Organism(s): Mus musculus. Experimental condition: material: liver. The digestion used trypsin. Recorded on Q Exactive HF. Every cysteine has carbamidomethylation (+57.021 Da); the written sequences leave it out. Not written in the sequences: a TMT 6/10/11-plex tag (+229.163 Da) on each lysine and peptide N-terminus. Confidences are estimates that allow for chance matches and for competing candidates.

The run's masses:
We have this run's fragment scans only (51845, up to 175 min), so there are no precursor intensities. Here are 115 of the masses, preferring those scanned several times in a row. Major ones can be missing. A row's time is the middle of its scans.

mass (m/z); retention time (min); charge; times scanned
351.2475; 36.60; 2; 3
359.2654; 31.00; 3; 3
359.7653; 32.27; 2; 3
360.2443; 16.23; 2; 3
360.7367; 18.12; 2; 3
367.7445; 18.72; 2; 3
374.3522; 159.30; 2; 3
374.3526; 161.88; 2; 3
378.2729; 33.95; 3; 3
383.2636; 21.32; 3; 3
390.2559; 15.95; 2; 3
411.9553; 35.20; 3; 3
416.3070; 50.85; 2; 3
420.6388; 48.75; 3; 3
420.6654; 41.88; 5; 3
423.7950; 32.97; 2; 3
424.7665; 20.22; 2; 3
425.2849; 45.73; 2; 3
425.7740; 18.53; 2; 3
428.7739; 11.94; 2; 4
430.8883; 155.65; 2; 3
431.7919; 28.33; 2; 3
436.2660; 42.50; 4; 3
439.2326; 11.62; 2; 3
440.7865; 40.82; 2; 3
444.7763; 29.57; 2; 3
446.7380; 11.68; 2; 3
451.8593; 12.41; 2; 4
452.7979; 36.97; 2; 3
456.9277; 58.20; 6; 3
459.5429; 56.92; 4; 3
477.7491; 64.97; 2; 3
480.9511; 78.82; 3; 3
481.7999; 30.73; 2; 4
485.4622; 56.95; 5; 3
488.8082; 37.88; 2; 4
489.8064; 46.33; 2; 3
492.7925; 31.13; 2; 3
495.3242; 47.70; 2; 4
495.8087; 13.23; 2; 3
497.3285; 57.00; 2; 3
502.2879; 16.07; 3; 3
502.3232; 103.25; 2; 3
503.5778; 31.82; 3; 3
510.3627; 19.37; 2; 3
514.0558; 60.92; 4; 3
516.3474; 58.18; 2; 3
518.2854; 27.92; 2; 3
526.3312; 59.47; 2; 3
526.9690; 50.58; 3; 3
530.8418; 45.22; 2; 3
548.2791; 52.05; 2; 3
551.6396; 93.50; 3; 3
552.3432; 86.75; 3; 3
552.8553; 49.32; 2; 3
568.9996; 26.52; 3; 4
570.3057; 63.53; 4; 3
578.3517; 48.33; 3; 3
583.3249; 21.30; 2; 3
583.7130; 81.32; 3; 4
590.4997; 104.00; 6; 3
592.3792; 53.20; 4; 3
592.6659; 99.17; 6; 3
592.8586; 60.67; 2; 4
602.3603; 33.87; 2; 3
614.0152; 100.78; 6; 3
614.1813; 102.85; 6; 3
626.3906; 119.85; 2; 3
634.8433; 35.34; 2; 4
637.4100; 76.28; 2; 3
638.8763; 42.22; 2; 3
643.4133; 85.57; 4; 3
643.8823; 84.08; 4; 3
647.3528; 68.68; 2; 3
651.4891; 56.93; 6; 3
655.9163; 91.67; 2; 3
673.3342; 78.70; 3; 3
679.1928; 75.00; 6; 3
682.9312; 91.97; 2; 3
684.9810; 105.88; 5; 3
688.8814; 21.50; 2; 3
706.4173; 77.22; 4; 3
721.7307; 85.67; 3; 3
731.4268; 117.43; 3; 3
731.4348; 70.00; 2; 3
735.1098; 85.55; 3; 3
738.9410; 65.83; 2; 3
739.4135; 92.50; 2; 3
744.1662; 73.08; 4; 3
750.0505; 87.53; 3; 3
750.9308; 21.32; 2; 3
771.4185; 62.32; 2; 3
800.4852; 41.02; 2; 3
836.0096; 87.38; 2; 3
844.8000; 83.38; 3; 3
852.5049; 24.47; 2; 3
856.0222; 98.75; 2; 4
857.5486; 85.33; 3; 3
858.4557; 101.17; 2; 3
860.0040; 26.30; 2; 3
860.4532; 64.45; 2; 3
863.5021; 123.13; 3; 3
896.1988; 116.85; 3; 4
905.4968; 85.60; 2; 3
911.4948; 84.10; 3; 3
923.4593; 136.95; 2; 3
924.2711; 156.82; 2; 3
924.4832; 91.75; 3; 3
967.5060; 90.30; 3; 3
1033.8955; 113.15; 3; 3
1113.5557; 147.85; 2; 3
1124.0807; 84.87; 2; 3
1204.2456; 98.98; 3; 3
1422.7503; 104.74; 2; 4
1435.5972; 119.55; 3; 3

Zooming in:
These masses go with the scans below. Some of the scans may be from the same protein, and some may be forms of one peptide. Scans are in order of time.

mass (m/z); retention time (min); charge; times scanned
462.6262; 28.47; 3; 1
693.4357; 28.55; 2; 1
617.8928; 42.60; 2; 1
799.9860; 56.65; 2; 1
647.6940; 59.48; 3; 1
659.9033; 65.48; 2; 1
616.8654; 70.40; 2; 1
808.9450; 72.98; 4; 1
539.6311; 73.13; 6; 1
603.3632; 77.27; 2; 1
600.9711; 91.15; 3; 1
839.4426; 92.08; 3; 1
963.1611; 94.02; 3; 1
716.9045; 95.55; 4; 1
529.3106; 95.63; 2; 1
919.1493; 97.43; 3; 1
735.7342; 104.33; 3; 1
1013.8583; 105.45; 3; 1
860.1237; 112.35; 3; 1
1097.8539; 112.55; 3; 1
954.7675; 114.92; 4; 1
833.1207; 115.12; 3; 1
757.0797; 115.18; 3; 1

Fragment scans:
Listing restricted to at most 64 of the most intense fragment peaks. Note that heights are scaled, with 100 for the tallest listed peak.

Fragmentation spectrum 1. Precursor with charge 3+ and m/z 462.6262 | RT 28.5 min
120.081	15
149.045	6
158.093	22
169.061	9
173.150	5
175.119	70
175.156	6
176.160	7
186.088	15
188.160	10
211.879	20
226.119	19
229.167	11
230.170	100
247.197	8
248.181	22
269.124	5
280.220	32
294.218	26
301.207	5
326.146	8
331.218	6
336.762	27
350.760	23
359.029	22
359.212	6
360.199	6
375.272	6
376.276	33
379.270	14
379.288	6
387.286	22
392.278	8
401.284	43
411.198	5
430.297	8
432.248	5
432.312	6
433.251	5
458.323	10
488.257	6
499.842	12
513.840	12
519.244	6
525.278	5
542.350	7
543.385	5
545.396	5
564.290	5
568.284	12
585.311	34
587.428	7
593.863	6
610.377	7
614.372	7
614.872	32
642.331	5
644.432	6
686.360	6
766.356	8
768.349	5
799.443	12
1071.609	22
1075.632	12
Likeliest peptide: KLTPQGQR
Estimated confidence: 99%
What each peak is: 175.119 -> y1, 360.199 -> y3, 488.257 -> y4, 585.311 -> y5, 686.360 -> y6, 799.443 -> y7, 587.428 -> b1, 294.218 -> b1^2+, 350.760 -> b2^2+, 401.284 -> b3^2+, 513.840 -> b5^2+, 542.350 -> b6^2+, 158.093 -> y1-17, 568.284 -> y5-17, 392.278 -> b3-18^2+, 411.198 -> int. PQGQ, 230.170 -> intact tag

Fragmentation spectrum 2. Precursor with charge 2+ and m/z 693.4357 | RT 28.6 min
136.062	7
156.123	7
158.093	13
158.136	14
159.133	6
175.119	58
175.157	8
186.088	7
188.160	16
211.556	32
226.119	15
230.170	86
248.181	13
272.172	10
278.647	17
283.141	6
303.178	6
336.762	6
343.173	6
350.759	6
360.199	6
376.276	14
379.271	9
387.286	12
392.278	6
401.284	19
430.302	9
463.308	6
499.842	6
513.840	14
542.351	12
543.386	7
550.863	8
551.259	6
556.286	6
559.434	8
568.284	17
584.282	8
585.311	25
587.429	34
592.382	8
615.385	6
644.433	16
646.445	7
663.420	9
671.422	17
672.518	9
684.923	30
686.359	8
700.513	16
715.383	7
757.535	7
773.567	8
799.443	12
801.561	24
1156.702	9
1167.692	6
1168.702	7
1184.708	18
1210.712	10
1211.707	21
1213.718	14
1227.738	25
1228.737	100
The same neutral mass as scan 1, in a different charge state and at about the same time. Shared peaks include that scan's b1, b5^2+, b6^2+, y1, y3, y5, y6 and y7.
Likeliest peptide: KLTPQGQR
Estimated confidence: 99%
What each peak is: 175.119 -> y1, 303.178 -> y2, 360.199 -> y3, 585.311 -> y5, 686.359 -> y6, 799.443 -> y7, 587.429 -> b1, 700.513 -> b2, 801.561 -> b3, 513.840 -> b5^2+, 542.351 -> b6^2+, 158.093 -> y1-17, 343.173 -> y3-17, 568.284 -> y5-17, 559.434 -> a1, 672.518 -> a2, 773.567 -> a3, 684.923 -> precursor-17^2+, 283.141 -> int. PQG, 230.170 -> intact tag

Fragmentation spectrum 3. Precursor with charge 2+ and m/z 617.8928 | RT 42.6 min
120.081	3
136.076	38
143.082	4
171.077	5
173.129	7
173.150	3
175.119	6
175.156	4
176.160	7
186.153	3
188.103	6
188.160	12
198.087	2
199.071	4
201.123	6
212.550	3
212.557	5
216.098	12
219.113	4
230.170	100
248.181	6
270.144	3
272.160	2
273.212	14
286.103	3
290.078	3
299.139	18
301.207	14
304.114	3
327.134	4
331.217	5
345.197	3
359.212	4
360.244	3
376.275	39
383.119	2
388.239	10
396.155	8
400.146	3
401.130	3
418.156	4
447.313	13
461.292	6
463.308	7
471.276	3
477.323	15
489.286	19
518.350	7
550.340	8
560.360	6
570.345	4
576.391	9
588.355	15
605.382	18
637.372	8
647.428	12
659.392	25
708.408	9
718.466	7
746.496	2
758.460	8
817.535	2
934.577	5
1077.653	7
Likeliest peptide: ASTVAVTK
Estimated confidence: 99%
What each peak is: 376.275 -> y1, 477.323 -> y2, 576.391 -> y3, 647.428 -> y4, 746.496 -> y5, 934.577 -> y7, 301.207 -> b1, 388.239 -> b2, 489.286 -> b3, 588.355 -> b4, 659.392 -> b5, 758.460 -> b6, 471.276 -> b3-18, 570.345 -> b4-18, 273.212 -> a1, 360.244 -> a2, 461.292 -> a3, 560.360 -> a4, 272.160 -> int. TVA, 230.170 -> intact tag

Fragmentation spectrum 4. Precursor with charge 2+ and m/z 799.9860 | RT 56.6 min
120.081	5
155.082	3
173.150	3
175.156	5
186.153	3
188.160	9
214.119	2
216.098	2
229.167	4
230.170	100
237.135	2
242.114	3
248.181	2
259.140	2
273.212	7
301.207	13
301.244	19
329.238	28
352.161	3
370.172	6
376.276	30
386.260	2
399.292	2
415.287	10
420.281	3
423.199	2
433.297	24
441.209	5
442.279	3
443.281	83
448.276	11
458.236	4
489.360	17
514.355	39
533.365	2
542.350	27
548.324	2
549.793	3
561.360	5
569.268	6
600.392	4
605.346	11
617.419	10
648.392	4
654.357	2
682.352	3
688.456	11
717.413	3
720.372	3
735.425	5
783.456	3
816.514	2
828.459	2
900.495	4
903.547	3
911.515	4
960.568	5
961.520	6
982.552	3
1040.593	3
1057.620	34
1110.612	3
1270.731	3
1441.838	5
Likeliest peptide: VNVPGSQAQLK
Estimated confidence: 99%
What each peak is: 376.276 -> y1, 489.360 -> y2, 617.419 -> y3, 688.456 -> y4, 816.514 -> y5, 903.547 -> y6, 960.568 -> y7, 1057.620 -> y8, 1270.731 -> y10, 329.238 -> b1, 443.281 -> b2, 542.350 -> b3, 783.456 -> b6, 911.515 -> b7, 982.552 -> b8, 1110.612 -> b9, 600.392 -> y3-17, 1040.593 -> y8-17, 301.244 -> a1, 415.287 -> a2, 514.355 -> a3, 155.082 -> int. PG, 214.119 -> int. NV, 216.098 -> int. SQ, 242.114 -> int. PGS, 370.172 -> int. PGSQ, 441.209 -> int. PGSQA, 569.268 -> int. PGSQAQ, 230.170 -> intact tag

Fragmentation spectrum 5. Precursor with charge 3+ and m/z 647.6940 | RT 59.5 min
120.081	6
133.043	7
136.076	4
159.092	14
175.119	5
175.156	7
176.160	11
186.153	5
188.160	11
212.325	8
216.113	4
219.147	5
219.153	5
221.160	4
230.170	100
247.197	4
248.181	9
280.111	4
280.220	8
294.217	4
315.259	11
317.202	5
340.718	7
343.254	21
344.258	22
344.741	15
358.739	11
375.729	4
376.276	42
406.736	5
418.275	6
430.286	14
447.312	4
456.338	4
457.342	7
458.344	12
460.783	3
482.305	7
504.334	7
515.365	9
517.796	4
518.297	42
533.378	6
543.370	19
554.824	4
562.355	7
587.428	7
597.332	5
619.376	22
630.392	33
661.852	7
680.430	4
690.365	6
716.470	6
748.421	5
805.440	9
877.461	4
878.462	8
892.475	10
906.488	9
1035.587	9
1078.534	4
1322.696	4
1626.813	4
Likeliest peptide: KEFGDTGEGWK
Estimated confidence: 99%
What each peak is: 376.276 -> y1, 562.355 -> y2, 619.376 -> y3, 748.421 -> y4, 805.440 -> y5, 906.488 -> y6, 1078.534 -> y8, 587.428 -> b1, 294.217 -> b1^2+, 716.470 -> b2, 358.739 -> b2^2+, 460.783 -> b4^2+, 1035.587 -> b5, 518.297 -> b5^2+, 597.332 -> b7^2+, 1322.696 -> b8, 661.852 -> b8^2+, 690.365 -> b9^2+, 120.081 -> imm. F, 159.092 -> imm. W, 230.170 -> intact tag

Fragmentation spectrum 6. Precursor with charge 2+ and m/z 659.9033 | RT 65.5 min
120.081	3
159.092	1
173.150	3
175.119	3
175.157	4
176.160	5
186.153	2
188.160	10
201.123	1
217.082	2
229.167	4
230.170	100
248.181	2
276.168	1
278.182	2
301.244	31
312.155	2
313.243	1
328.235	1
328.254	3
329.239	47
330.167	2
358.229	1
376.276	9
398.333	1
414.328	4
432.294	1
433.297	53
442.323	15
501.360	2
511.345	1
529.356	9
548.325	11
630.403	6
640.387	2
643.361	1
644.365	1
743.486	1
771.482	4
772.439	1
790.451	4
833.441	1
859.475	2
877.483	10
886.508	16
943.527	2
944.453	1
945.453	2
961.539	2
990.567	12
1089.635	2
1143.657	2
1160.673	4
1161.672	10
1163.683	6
Likeliest peptide: VISELN(deam)GK
Estimated confidence: 99%
What each peak is: 376.276 -> y1, 433.297 -> y2, 548.325 -> y3, 790.451 -> y5, 877.483 -> y6, 990.567 -> y7, 329.239 -> b1, 442.323 -> b2, 529.356 -> b3, 771.482 -> b5, 886.508 -> b6, 943.527 -> b7, 772.439 -> y5-18, 859.475 -> y6-18, 511.345 -> b3-18, 640.387 -> b4-18, 301.244 -> a1, 414.328 -> a2, 501.360 -> a3, 743.486 -> a5, 201.123 -> int. IS, 217.082 -> int. SE, 312.155 -> int. ISE-18, 330.167 -> int. ISE, 230.170 -> intact tag

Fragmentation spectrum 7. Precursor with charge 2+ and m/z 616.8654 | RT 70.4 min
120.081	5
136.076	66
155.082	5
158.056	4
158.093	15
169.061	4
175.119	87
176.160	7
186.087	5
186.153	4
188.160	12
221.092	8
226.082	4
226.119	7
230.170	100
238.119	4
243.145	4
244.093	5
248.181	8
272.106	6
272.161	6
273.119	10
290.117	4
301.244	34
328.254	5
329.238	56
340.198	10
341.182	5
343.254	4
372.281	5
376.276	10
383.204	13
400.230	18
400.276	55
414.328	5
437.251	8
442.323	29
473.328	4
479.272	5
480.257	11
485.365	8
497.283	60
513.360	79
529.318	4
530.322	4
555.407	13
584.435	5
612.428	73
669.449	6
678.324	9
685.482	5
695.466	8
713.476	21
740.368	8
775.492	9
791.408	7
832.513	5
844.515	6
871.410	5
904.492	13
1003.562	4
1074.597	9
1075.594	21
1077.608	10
Likeliest peptide: VLIGTMVDR
Estimated confidence: 99%
What each peak is: 175.119 -> y1, 678.324 -> y6, 791.408 -> y7, 904.492 -> y8, 329.238 -> b1, 442.323 -> b2, 555.407 -> b3, 612.428 -> b4, 713.476 -> b5, 844.515 -> b6, 158.093 -> y1-17, 273.119 -> y2-17, 695.466 -> b5-18, 301.244 -> a1, 414.328 -> a2, 584.435 -> a4, 685.482 -> a5, 272.106 -> int. GTM-18, 272.161 -> int. IGT, 290.117 -> int. GTM, 230.170 -> intact tag

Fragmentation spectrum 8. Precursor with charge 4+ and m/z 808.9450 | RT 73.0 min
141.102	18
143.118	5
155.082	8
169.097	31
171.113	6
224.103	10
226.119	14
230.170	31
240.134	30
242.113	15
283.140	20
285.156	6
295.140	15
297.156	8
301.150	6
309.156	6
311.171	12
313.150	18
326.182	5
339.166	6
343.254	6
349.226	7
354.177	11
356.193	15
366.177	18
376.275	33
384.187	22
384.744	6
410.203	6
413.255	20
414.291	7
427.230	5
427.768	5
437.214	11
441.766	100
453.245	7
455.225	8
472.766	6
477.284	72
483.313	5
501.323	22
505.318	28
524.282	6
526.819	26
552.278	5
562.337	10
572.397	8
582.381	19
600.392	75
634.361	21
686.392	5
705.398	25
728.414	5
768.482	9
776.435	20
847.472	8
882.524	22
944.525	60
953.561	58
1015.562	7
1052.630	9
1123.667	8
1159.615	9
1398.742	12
Likeliest peptide: LASVPAGGAVAVSAAPGSAAPAAGSAPAAAEEK
Estimated confidence: 99%
What each peak is: 376.275 -> y1, 505.318 -> y2, 634.361 -> y3, 705.398 -> y4, 776.435 -> y5, 847.472 -> y6, 944.525 -> y7, 472.766 -> y7^2+, 1015.562 -> y8, 1159.615 -> y10, 1398.742 -> y13, 343.254 -> b1, 414.291 -> b2, 501.323 -> b3, 600.392 -> b4, 768.482 -> b6, 882.524 -> b8, 953.561 -> b9, 1052.630 -> b10, 1123.667 -> b11, 483.313 -> b3-18, 582.381 -> b4-18, 572.397 -> a4, 141.102 -> int. PA-28, 143.118 -> int. AV-28, 155.082 -> int. PG, 169.097 -> int. PA, 171.113 -> int. AV, 224.103 -> int. PGS-18, 226.119 -> int. PAG, 240.134 -> int. AAP, 242.113 -> int. PGS, 283.140 -> int. PAGG, 285.156 -> int. GGAV, 297.156 -> int. AAPG, 311.171 -> int. AAPA, 313.150 -> int. APGS, 354.177 -> int. PAGGA, 384.187 -> int. PGSAA, 453.245 -> int. PAGGAV, 455.225 -> int. PAAGSA, 230.170 -> intact tag

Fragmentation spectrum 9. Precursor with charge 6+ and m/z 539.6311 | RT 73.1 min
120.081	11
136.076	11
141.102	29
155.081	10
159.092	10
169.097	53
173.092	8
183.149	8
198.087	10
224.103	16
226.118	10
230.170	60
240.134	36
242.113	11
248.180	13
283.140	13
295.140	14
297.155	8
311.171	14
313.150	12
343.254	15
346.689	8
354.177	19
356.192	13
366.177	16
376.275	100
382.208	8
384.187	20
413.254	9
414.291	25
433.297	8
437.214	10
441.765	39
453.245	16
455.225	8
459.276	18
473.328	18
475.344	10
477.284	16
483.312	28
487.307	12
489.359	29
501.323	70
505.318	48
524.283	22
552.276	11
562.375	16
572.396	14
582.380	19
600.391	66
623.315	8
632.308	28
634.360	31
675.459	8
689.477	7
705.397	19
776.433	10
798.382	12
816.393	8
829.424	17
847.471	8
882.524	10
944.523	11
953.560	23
The same neutral mass as scan 8, in a different charge state and at about the same time. The peaks in common include scan 8's b9, y1, y2, y3, y4, y5, y6 and y7.
Likeliest peptide: LASVPAGGAVAVSAAPGSAAPAAGSAPAAAEEK
Estimated confidence: 90%
What each peak is: 376.275 -> y1, 505.318 -> y2, 634.360 -> y3, 705.397 -> y4, 776.433 -> y5, 847.471 -> y6, 944.523 -> y7, 343.254 -> b1, 414.291 -> b2, 501.323 -> b3, 600.391 -> b4, 882.524 -> b8, 953.560 -> b9, 487.307 -> y2-18, 483.312 -> b3-18, 582.380 -> b4-18, 473.328 -> a3, 572.396 -> a4, 141.102 -> int. PA-28, 155.081 -> int. PG, 169.097 -> int. PA, 224.103 -> int. PGS-18, 226.118 -> int. PAG, 240.134 -> int. AAP, 242.113 -> int. PGS, 283.140 -> int. PAGG, 297.155 -> int. AAPG, 311.171 -> int. AAPA, 313.150 -> int. APGS, 354.177 -> int. PAGGA, 384.187 -> int. PGSAA, 453.245 -> int. PAGGAV, 455.225 -> int. PAAGSA, 230.170 -> intact tag

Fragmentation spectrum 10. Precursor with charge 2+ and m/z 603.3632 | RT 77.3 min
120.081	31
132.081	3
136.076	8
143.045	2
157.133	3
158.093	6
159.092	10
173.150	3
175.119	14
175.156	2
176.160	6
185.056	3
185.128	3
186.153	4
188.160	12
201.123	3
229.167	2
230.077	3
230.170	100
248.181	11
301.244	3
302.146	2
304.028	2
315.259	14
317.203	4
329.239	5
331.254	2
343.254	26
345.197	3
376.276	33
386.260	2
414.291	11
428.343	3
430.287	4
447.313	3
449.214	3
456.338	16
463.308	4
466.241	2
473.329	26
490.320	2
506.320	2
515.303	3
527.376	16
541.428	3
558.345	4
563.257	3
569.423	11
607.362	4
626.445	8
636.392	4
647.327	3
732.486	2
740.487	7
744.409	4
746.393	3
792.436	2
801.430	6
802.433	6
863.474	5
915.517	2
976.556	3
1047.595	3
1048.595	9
Likeliest peptide: LALVNFGSR
Estimated confidence: 99%
What each peak is: 175.119 -> y1, 466.241 -> y4, 792.436 -> y7, 863.474 -> y8, 343.254 -> b1, 414.291 -> b2, 527.376 -> b3, 626.445 -> b4, 740.487 -> b5, 158.093 -> y1-17, 302.146 -> y3-17, 449.214 -> y4-17, 563.257 -> y5-17, 315.259 -> a1, 120.081 -> imm. F, 230.170 -> intact tag

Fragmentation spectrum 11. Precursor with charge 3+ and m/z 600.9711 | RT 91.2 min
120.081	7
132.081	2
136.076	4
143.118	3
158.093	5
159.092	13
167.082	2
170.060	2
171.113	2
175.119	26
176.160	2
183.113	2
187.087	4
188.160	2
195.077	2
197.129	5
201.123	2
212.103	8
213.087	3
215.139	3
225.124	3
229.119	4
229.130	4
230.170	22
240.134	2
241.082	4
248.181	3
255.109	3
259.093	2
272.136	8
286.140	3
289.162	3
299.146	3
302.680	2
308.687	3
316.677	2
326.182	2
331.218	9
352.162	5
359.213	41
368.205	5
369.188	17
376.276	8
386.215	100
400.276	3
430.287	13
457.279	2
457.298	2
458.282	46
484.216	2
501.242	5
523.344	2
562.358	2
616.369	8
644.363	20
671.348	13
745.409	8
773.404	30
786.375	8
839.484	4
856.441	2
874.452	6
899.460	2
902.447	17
Likeliest peptide: EVWEELDGLDPNR
Estimated confidence: 99%
What each peak is: 175.119 -> y1, 289.162 -> y2, 386.215 -> y3, 501.242 -> y4, 671.348 -> y6, 786.375 -> y7, 899.460 -> y8, 359.213 -> b1, 458.282 -> b2, 644.363 -> b3, 773.404 -> b4, 902.447 -> b5, 158.093 -> y1-17, 272.136 -> y2-17, 368.205 -> y3-18, 369.188 -> y3-17, 484.216 -> y4-17, 331.218 -> a1, 430.287 -> a2, 616.369 -> a3, 745.409 -> a4, 874.452 -> a5, 143.118 -> int. GL-28, 171.113 -> int. GL, 201.123 -> int. LD-28, 212.103 -> int. PN, 213.087 -> int. DP, 229.119 -> int. LD, 241.082 -> int. EE-18, 259.093 -> int. EE, 286.140 -> int. LDG, 159.092 -> imm. W, 230.170 -> intact tag

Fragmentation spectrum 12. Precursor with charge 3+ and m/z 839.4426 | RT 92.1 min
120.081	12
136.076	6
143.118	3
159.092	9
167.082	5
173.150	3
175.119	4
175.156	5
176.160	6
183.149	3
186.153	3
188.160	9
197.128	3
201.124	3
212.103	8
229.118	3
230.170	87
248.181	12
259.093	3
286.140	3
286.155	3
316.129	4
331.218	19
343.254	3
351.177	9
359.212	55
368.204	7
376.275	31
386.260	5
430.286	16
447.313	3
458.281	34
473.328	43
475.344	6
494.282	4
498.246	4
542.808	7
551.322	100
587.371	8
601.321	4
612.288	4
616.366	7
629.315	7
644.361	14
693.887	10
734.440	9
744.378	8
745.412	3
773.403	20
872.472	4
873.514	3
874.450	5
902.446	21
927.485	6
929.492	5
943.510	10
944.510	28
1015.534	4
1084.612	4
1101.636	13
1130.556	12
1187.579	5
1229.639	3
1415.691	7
Relative to scan 11, this peptide measures about 715.41 Da heavier. Shared peaks include that scan's b1, b2, b3, b4 and b5. Moved by the same mass: scan 11's y3 to 1101.636 (y7 here).
Likeliest peptide: EVWEELDGLDPNRFNPK
Estimated confidence: 99%
What each peak is: 376.275 -> y1, 473.328 -> y2, 587.371 -> y3, 734.440 -> y4, 1101.636 -> y7, 551.322 -> y7^2+, 693.887 -> y10^2+, 872.472 -> y13^2+, 359.212 -> b1, 458.281 -> b2, 644.361 -> b3, 773.403 -> b4, 902.446 -> b5, 1015.534 -> b6, 1130.556 -> b7, 1187.579 -> b8, 1415.691 -> b10, 873.514 -> y5-17, 494.282 -> y6-17^2+, 1084.612 -> y7-17, 542.808 -> y7-17^2+, 331.218 -> a1, 430.286 -> a2, 616.366 -> a3, 745.412 -> a4, 874.450 -> a5, 201.124 -> int. LD-28, 212.103 -> int. PN, 229.118 -> int. LD, 259.093 -> int. EE, 286.140 -> int. LDG, 286.155 -> int. VW, 316.129 -> int. WE, 368.204 -> int. PNR, 629.315 -> int. PNRFN, 120.081 -> imm. F, 159.092 -> imm. W, 230.170 -> intact tag

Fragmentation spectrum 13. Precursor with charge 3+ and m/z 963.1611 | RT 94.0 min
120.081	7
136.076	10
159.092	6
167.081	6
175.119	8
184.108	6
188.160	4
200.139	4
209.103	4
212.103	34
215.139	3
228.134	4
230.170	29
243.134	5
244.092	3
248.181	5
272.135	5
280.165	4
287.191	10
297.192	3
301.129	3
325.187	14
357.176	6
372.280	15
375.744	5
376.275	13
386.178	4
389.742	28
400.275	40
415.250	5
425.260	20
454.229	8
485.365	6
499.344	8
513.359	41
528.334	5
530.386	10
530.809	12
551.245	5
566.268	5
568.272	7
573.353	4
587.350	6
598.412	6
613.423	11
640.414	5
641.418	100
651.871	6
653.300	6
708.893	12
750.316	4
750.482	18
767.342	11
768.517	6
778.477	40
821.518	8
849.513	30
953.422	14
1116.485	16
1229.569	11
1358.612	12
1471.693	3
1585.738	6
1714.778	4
Likeliest peptide: GIIQHAPNLENIELYWNSYNNR
Estimated confidence: 99%
What each peak is: 175.119 -> y1, 566.268 -> y4, 653.300 -> y5, 767.342 -> y6, 953.422 -> y7, 1116.485 -> y8, 1229.569 -> y9, 1358.612 -> y10, 1471.693 -> y11, 1585.738 -> y12, 1714.778 -> y13, 287.191 -> b1, 400.275 -> b2, 513.359 -> b3, 641.418 -> b4, 778.477 -> b5, 389.742 -> b5^2+, 849.513 -> b6, 425.260 -> b6^2+, 530.809 -> b8^2+, 587.350 -> b9^2+, 651.871 -> b10^2+, 708.893 -> b11^2+, 272.135 -> y2-17, 386.178 -> y3-17, 750.316 -> y6-17, 372.280 -> a2, 485.365 -> a3, 613.423 -> a4, 750.482 -> a5, 821.518 -> a6, 184.108 -> int. PN-28, 200.139 -> int. NL-28, 209.103 -> int. HA, 212.103 -> int. PN, 215.139 -> int. LE-28, 228.134 -> int. NL, 243.134 -> int. LE, 244.092 -> int. EN, 301.129 -> int. WN, 325.187 -> int. PNL, 357.176 -> int. NLE, 454.229 -> int. PNLE, 568.272 -> int. PNLEN, 136.076 -> imm. Y, 159.092 -> imm. W, 230.170 -> intact tag

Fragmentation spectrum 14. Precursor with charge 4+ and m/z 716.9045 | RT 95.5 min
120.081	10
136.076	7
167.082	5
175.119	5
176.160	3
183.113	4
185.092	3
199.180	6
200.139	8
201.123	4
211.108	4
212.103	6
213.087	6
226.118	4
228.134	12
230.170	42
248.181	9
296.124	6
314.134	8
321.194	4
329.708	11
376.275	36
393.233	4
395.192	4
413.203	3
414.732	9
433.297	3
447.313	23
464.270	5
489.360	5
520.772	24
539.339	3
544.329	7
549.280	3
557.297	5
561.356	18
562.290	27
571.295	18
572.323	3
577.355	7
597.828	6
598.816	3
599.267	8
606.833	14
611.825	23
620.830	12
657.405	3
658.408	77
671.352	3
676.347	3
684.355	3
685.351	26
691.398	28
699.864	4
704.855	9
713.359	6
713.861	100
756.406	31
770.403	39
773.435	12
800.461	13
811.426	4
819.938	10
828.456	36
Likeliest peptide: YALNHPDTVEGLVLINIDPNAK
Estimated confidence: 99%
What each peak is: 376.275 -> y1, 447.313 -> y2, 561.356 -> y3, 658.408 -> y4, 329.708 -> y4^2+, 773.435 -> y5, 393.233 -> b1, 464.270 -> b2, 577.355 -> b3, 691.398 -> b4, 828.456 -> b5, 414.732 -> b5^2+, 520.772 -> b7^2+, 571.295 -> b8^2+, 620.830 -> b9^2+, 685.351 -> b10^2+, 713.861 -> b11^2+, 770.403 -> b12^2+, 819.938 -> b13^2+, 544.329 -> y3-17, 321.194 -> y4-17^2+, 756.406 -> y5-17, 811.426 -> b5-17, 562.290 -> b8-18^2+, 611.825 -> b9-18^2+, 676.347 -> b10-18^2+, 704.855 -> b11-18^2+, 800.461 -> a5, 183.113 -> int. TV-18, 185.092 -> int. PD-28, 200.139 -> int. LN-28, 201.123 -> int. TV, 212.103 -> int. PN, 213.087 -> int. PD, 228.134 -> int. LN, 296.124 -> int. PDT-18, 314.134 -> int. PDT, 413.203 -> int. PDTV, 599.267 -> int. PDTVEG, 136.076 -> imm. Y, 230.170 -> intact tag

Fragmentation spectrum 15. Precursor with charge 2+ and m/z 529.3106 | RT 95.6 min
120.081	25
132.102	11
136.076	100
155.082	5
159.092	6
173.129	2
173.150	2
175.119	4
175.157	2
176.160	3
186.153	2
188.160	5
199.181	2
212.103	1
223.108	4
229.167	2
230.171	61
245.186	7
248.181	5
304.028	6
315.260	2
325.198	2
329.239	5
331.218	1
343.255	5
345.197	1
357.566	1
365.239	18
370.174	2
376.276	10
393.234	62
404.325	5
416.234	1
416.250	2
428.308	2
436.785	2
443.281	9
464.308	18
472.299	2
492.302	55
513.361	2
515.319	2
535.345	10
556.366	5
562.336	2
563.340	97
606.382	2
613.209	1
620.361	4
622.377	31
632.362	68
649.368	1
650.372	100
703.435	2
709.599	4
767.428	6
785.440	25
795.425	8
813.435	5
Likeliest peptide: YVASYLL
Estimated confidence: 95%
What each peak is: 132.102 -> y1, 245.186 -> y2, 393.234 -> b1, 492.302 -> b2, 563.340 -> b3, 650.372 -> b4, 813.435 -> b5, 632.362 -> b4-18, 795.425 -> b5-18, 365.239 -> a1, 464.308 -> a2, 535.345 -> a3, 622.377 -> a4, 785.440 -> a5, 136.076 -> imm. Y, 230.171 -> intact tag

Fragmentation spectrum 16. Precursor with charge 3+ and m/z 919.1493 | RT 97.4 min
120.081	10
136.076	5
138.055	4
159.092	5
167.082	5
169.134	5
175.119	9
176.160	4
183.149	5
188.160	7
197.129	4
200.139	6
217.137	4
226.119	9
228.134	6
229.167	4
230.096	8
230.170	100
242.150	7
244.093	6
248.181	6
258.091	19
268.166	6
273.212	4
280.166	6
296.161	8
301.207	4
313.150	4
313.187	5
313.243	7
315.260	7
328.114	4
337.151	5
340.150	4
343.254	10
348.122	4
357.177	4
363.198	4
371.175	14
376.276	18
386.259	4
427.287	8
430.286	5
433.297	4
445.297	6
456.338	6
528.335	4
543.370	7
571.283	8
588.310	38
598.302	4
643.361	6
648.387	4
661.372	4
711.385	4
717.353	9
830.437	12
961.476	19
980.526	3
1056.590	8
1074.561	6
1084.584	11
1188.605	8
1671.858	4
Likeliest peptide: unknown

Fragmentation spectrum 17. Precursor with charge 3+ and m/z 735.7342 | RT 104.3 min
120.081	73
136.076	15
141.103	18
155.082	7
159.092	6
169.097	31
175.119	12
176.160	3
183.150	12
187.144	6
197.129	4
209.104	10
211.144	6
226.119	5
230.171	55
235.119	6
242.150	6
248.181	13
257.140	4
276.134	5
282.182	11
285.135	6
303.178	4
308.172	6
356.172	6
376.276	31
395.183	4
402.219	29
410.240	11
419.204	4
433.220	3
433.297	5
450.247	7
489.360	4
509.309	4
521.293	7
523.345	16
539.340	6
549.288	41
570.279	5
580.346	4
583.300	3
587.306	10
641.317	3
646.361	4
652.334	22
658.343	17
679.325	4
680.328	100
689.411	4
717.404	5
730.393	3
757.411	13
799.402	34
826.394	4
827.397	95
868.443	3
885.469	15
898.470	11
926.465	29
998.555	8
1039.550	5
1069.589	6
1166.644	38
Likeliest peptide: GDFMFVIPALQVAHFQR
Estimated confidence: 99%
What each peak is: 175.119 -> y1, 303.178 -> y2, 450.247 -> y3, 587.306 -> y4, 658.343 -> y5, 757.411 -> y6, 885.469 -> y7, 998.555 -> y8, 1069.589 -> y9, 1166.644 -> y10, 402.219 -> b2, 549.288 -> b3, 680.328 -> b4, 827.397 -> b5, 926.465 -> b6, 1039.550 -> b7, 433.220 -> y3-17, 570.279 -> y4-17, 641.317 -> y5-17, 868.443 -> y7-17, 521.293 -> a3, 652.334 -> a4, 799.402 -> a5, 898.470 -> a6, 141.103 -> int. PA-28, 169.097 -> int. PA, 183.150 -> int. IP-28, 209.104 -> int. AH, 211.144 -> int. IP, 242.150 -> int. LQ, 257.140 -> int. HF-28, 276.134 -> int. FQ, 282.182 -> int. IPA, 285.135 -> int. HF, 308.172 -> int. VAH, 356.172 -> int. AHF, 410.240 -> int. PALQ, 509.309 -> int. PALQV, 580.346 -> int. PALQVA, 120.081 -> imm. F, 230.171 -> intact tag

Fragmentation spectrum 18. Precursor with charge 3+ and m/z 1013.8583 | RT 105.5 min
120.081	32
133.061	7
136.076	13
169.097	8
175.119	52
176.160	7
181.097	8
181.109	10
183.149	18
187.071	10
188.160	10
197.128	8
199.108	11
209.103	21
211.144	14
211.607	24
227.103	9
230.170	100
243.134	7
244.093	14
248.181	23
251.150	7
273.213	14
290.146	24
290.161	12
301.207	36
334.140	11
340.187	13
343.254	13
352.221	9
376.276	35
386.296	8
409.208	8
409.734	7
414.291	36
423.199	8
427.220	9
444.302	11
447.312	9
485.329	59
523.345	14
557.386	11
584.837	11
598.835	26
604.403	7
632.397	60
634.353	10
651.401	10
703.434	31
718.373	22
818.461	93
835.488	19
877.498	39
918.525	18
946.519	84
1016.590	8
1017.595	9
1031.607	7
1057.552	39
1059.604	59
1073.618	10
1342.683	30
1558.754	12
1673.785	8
Likeliest peptide: AIAFADQLHAVDTDGVEPLESVLEDR
Estimated confidence: 99%
What each peak is: 175.119 -> y1, 290.146 -> y2, 718.373 -> y6, 1057.552 -> y9, 1342.683 -> y12, 1558.754 -> y14, 1673.785 -> y15, 301.207 -> b1, 414.291 -> b2, 485.329 -> b3, 632.397 -> b4, 703.434 -> b5, 818.461 -> b6, 946.519 -> b7, 1059.604 -> b8, 598.835 -> b9^2+, 634.353 -> b10^2+, 273.213 -> a1, 386.296 -> a2, 604.403 -> a4, 918.525 -> a7, 1031.607 -> a8, 181.109 -> int. HA-28, 183.149 -> int. PL-28, 187.071 -> int. AD, 199.108 -> int. EP-28, 209.103 -> int. HA, 211.144 -> int. PL, 227.103 -> int. EP, 243.134 -> int. LE, 244.093 -> int. DQ, 251.150 -> int. LH, 334.140 -> int. FAD, 340.187 -> int. EPL, 423.199 -> int. HAVD, 427.220 -> int. PLES, 120.081 -> imm. F, 230.170 -> intact tag

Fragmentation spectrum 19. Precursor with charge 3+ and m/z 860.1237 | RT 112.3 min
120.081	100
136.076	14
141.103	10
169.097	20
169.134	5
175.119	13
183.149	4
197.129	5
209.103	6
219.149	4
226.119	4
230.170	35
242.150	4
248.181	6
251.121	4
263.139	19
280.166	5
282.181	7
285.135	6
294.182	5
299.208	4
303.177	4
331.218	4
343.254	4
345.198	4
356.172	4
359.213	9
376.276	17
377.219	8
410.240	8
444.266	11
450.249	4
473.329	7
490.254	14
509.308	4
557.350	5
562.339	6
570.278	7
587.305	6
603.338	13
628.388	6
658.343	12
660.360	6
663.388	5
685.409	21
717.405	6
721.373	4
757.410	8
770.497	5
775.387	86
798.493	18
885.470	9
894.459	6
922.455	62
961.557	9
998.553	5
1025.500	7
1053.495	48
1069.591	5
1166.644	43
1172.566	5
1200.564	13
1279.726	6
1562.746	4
Against scan 17, the neutral mass is about 373.17 Da heavier. Recurring here: that scan's y3, y4, y5, y6, y7, y8, y9 and y10. Shifted by that mass: scan 17's b2 to 775.387 (b5 here), b3 to 922.455 (b6 here), b4 to 1053.495 (b7 here), b5 to 1200.564 (b8 here).
Likeliest peptide: EMLGDFMFVIPALQVAHFQR
Estimated confidence: 99%
What each peak is: 175.119 -> y1, 303.177 -> y2, 450.249 -> y3, 587.305 -> y4, 658.343 -> y5, 757.410 -> y6, 885.470 -> y7, 998.553 -> y8, 1069.591 -> y9, 1166.644 -> y10, 1279.726 -> y11, 359.213 -> b1, 490.254 -> b2, 603.338 -> b3, 660.360 -> b4, 775.387 -> b5, 922.455 -> b6, 1053.495 -> b7, 1200.564 -> b8, 570.278 -> y4-17, 331.218 -> a1, 894.459 -> a6, 1025.500 -> a7, 1172.566 -> a8, 141.103 -> int. PA-28, 169.097 -> int. PA, 209.103 -> int. AH, 242.150 -> int. LQ, 282.181 -> int. IPA, 285.135 -> int. HF, 356.172 -> int. AHF, 410.240 -> int. PALQ, 509.308 -> int. PALQV, 120.081 -> imm. F, 230.170 -> intact tag

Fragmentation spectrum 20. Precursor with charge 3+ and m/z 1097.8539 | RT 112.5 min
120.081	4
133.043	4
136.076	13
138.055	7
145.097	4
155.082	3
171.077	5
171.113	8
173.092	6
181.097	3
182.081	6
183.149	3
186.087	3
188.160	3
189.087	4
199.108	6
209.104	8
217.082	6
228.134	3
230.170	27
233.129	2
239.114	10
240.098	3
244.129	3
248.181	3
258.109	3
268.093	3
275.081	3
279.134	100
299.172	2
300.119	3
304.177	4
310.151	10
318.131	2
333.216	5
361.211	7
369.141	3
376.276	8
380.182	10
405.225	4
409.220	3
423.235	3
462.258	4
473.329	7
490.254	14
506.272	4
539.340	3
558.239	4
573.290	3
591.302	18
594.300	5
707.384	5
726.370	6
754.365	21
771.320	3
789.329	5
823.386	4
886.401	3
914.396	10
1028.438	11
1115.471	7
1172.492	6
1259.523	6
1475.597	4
Likeliest peptide: METYCNSGSTDTSSVINAVTHALTAATPY
Estimated confidence: 90%
What each peak is: 182.081 -> y1, 279.134 -> y2, 380.182 -> y3, 361.211 -> b1, 490.254 -> b2, 591.302 -> b3, 754.365 -> b4, 914.396 -> b5, 1028.438 -> b6, 1115.471 -> b7, 1172.492 -> b8, 1259.523 -> b9, 1475.597 -> b11, 573.290 -> b3-18, 333.216 -> a1, 462.258 -> a2, 726.370 -> a4, 886.401 -> a5, 145.097 -> int. TA-28, 155.082 -> int. TA-18, 171.077 -> int. ST-18, 171.113 -> int. AV, 173.092 -> int. TA, 181.097 -> int. TP-18, 186.087 -> int. NA, 189.087 -> int. ST, 199.108 -> int. TP, 209.104 -> int. HA, 217.082 -> int. TD, 228.134 -> int. IN, 239.114 -> int. TH, 244.129 -> int. TAA, 275.081 -> int. CN, 299.172 -> int. INA, 300.119 -> int. TDT-18, 310.151 -> int. THA, 318.131 -> int. TDT, 409.220 -> int. AVTH, 423.235 -> int. THAL, 133.043 -> imm. C(cam), 136.076 -> imm. Y, 230.170 -> intact tag

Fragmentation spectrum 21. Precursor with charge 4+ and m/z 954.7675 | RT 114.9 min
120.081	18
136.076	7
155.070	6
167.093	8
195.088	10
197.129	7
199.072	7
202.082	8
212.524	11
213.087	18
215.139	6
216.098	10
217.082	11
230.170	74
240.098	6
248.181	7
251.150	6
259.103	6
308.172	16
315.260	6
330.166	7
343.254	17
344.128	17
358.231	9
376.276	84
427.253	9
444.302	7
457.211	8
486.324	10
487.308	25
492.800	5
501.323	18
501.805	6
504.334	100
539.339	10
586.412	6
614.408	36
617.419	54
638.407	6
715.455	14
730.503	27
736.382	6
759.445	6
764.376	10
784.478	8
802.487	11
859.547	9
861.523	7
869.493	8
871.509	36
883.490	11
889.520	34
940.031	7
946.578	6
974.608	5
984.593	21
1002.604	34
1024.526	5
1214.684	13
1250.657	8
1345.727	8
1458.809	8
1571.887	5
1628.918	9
Likeliest peptide: LTGLTSSIPDMILGHLFSQEELSGNSELIQK
Estimated confidence: 99%
What each peak is: 376.276 -> y1, 504.334 -> y2, 617.419 -> y3, 730.503 -> y4, 859.547 -> y5, 946.578 -> y6, 343.254 -> b1, 444.302 -> b2, 501.323 -> b3, 614.408 -> b4, 715.455 -> b5, 802.487 -> b6, 889.520 -> b7, 1002.604 -> b8, 1214.684 -> b10, 1345.727 -> b11, 1458.809 -> b12, 1571.887 -> b13, 1628.918 -> b14, 883.490 -> b15^2+, 940.031 -> b16^2+, 486.324 -> y2-18, 487.308 -> y2-17, 784.478 -> b6-18, 871.509 -> b7-18, 984.593 -> b8-18, 315.260 -> a1, 586.412 -> a4, 861.523 -> a7, 974.608 -> a8, 167.093 -> int. GH-28, 195.088 -> int. GH, 197.129 -> int. LT-18, 199.072 -> int. SE-18, 202.082 -> int. NS, 213.087 -> int. PD, 215.139 -> int. LT, 216.098 -> int. SQ, 217.082 -> int. SE, 251.150 -> int. HL, 259.103 -> int. SGN, 308.172 -> int. LGH, 330.166 -> int. ELS, 344.128 -> int. PDM, 457.211 -> int. IPDM, 120.081 -> imm. F, 230.170 -> intact tag

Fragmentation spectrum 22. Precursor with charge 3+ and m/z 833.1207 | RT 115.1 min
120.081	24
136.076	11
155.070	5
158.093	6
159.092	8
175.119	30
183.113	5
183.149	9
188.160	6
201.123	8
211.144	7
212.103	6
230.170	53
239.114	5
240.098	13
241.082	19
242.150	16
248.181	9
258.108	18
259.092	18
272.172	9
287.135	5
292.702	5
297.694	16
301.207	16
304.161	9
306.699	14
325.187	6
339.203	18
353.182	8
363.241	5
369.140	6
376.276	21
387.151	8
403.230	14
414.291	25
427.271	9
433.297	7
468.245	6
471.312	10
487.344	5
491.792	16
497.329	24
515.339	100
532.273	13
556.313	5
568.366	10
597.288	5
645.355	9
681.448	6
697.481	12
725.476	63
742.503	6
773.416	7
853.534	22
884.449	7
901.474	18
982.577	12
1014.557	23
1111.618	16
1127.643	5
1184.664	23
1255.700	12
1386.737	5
Likeliest peptide: ALTPLQEEMAGLLQQIEVER
Estimated confidence: 99%
What each peak is: 175.119 -> y1, 304.161 -> y2, 403.230 -> y3, 532.273 -> y4, 645.355 -> y5, 773.416 -> y6, 901.474 -> y7, 1014.557 -> y8, 1127.643 -> y9, 1184.664 -> y10, 1255.700 -> y11, 1386.737 -> y12, 301.207 -> b1, 414.291 -> b2, 515.339 -> b3, 725.476 -> b5, 853.534 -> b6, 982.577 -> b7, 1111.618 -> b8, 158.093 -> y1-17, 287.135 -> y2-17, 884.449 -> y7-17, 497.329 -> b3-18, 487.344 -> a3, 697.481 -> a5, 183.149 -> int. PL-28, 211.144 -> int. PL, 240.098 -> int. QE-18, 241.082 -> int. EE-18, 242.150 -> int. LQ, 258.108 -> int. QE, 259.092 -> int. EE, 339.203 -> int. PLQ, 369.140 -> int. QEE-18, 387.151 -> int. QEE, 468.245 -> int. PLQE, 597.288 -> int. PLQEE, 230.170 -> intact tag

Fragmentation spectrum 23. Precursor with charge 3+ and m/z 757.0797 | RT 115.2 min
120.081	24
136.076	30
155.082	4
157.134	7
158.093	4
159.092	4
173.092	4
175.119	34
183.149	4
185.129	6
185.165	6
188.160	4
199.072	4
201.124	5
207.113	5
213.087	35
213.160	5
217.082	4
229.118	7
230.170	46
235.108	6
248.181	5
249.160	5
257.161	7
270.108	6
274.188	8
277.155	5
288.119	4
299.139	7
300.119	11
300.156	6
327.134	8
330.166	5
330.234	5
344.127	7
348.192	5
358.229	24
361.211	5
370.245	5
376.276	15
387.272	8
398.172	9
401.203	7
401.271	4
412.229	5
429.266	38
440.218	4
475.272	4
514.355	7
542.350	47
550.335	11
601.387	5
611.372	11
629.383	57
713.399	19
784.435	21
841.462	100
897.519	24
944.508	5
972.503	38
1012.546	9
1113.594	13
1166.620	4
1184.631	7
Likeliest peptide: QALSPDMLATDLAYYLVR
Estimated confidence: 90%
What each peak is: 175.119 -> y1, 274.188 -> y2, 387.272 -> y3, 550.335 -> y4, 713.399 -> y5, 784.435 -> y6, 897.519 -> y7, 1012.546 -> y8, 1113.594 -> y9, 1184.631 -> y10, 358.229 -> b1, 429.266 -> b2, 542.350 -> b3, 629.383 -> b4, 841.462 -> b6, 972.503 -> b7, 158.093 -> y1-17, 257.161 -> y2-17, 370.245 -> y3-17, 1166.620 -> y10-18, 611.372 -> b4-18, 330.234 -> a1, 401.271 -> a2, 514.355 -> a3, 601.387 -> a4, 944.508 -> a7, 155.082 -> int. AT-18, 157.134 -> int. AL-28, 173.092 -> int. AT, 185.129 -> int. AL, 185.165 -> int. LV-28, 199.072 -> int. TD-18, 201.124 -> int. LS, 207.113 -> int. AY-28, 213.087 -> int. PD, 213.160 -> int. LV, 217.082 -> int. TD, 229.118 -> int. DL, 235.108 -> int. AY, 249.160 -> int. YL-28, 270.108 -> int. ATD-18, 277.155 -> int. YL, 288.119 -> int. ATD, 299.139 -> int. YY-28, 300.119 -> int. SPD, 300.156 -> int. DLA, 327.134 -> int. YY, 330.166 -> int. TDL, 344.127 -> int. PDM, 348.192 -> int. LAY, 398.172 -> int. AYY, 401.203 -> int. LATD, 440.218 -> int. YYL, 136.076 -> imm. Y, 230.170 -> intact tag

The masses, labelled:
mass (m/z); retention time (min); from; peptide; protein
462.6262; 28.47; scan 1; KLTPQGQR; Rps19
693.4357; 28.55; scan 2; KLTPQGQR; Rps19
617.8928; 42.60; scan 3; ASTVAVTK; Golga3
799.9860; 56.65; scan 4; VNVPGSQAQLK; Nucb1
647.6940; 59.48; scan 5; KEFGDTGEGWK; Nucb1
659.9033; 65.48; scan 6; VISELN(deam)GK; Rplp2
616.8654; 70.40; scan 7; VLIGTMVDR; Asl
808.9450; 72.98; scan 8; LASVPAGGAVAVSAAPGSAAPAAGSAPAAAEEK; Rplp2
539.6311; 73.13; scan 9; LASVPAGGAVAVSAAPGSAAPAAGSAPAAAEEK; Rplp2
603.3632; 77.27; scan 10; LALVNFGSR; Gatc
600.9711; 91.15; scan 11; EVWEELDGLDPNR; Nucb1
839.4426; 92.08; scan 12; EVWEELDGLDPNRFNPK; Nucb1
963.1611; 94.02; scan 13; GIIQHAPNLENIELYWNSYNNR; Ndrg2
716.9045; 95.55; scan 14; YALNHPDTVEGLVLINIDPNAK; Ndrg2
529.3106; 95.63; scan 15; YVASYLL; Rplp2
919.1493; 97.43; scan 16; unknown; -
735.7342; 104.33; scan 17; GDFMFVIPALQVAHFQR; Ces2a (or a close relative)
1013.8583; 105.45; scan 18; AIAFADQLHAVDTDGVEPLESVLEDR; Gatc
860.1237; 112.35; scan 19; EMLGDFMFVIPALQVAHFQR; Ces2a
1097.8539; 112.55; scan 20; METYCNSGSTDTSSVINAVTHALTAATPY; Bdh1
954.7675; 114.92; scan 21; LTGLTSSIPDMILGHLFSQEELSGNSELIQK; Ndrg2
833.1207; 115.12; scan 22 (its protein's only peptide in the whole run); ALTPLQEEMAGLLQQIEVER; Mrpl46 (rests on one peptide)
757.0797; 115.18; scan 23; QALSPDMLATDLAYYLVR; Asl

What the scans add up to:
- Scans 4, 5, 11 and 12: 4 peptides of Nucleobindin-1 (Nucb1, Q02819). These scans cover residues 218-245 and 323-333 of its 459 residues.
- Scans 6, 8, 9 and 15: 3 peptides of Large ribosomal subunit protein P2 (Rplp2, P99027). These scans cover residues 3-9, 42-49 and 62-94 of its 115 residues.
- Scans 7 and 23: 2 peptides of Argininosuccinate lyase (Asl, Q91YI0). These scans cover residues 138-146 and 362-379 of its 464 residues.
- Scans 10 and 18: 2 peptides of Glutamyl-tRNA(Gln) amidotransferase subunit C, mitochondrial (Gatc, Q8CBY0). These scans cover residues 61-69 and 78-103 of its 155 residues.
- Scans 13, 14 and 21: 3 peptides of Protein NDRG2 (Ndrg2, Q9QYG0). These scans cover residues 155-176, 186-216 and 219-240 of its 371 residues.
- Scans 17 and 19: 2 peptides of Pyrethroid hydrolase Ces2a (Ces2a, Q8QZR3). These scans cover residues 408-427 of its 558 residues. 1 of the peptides could also come from a close relative.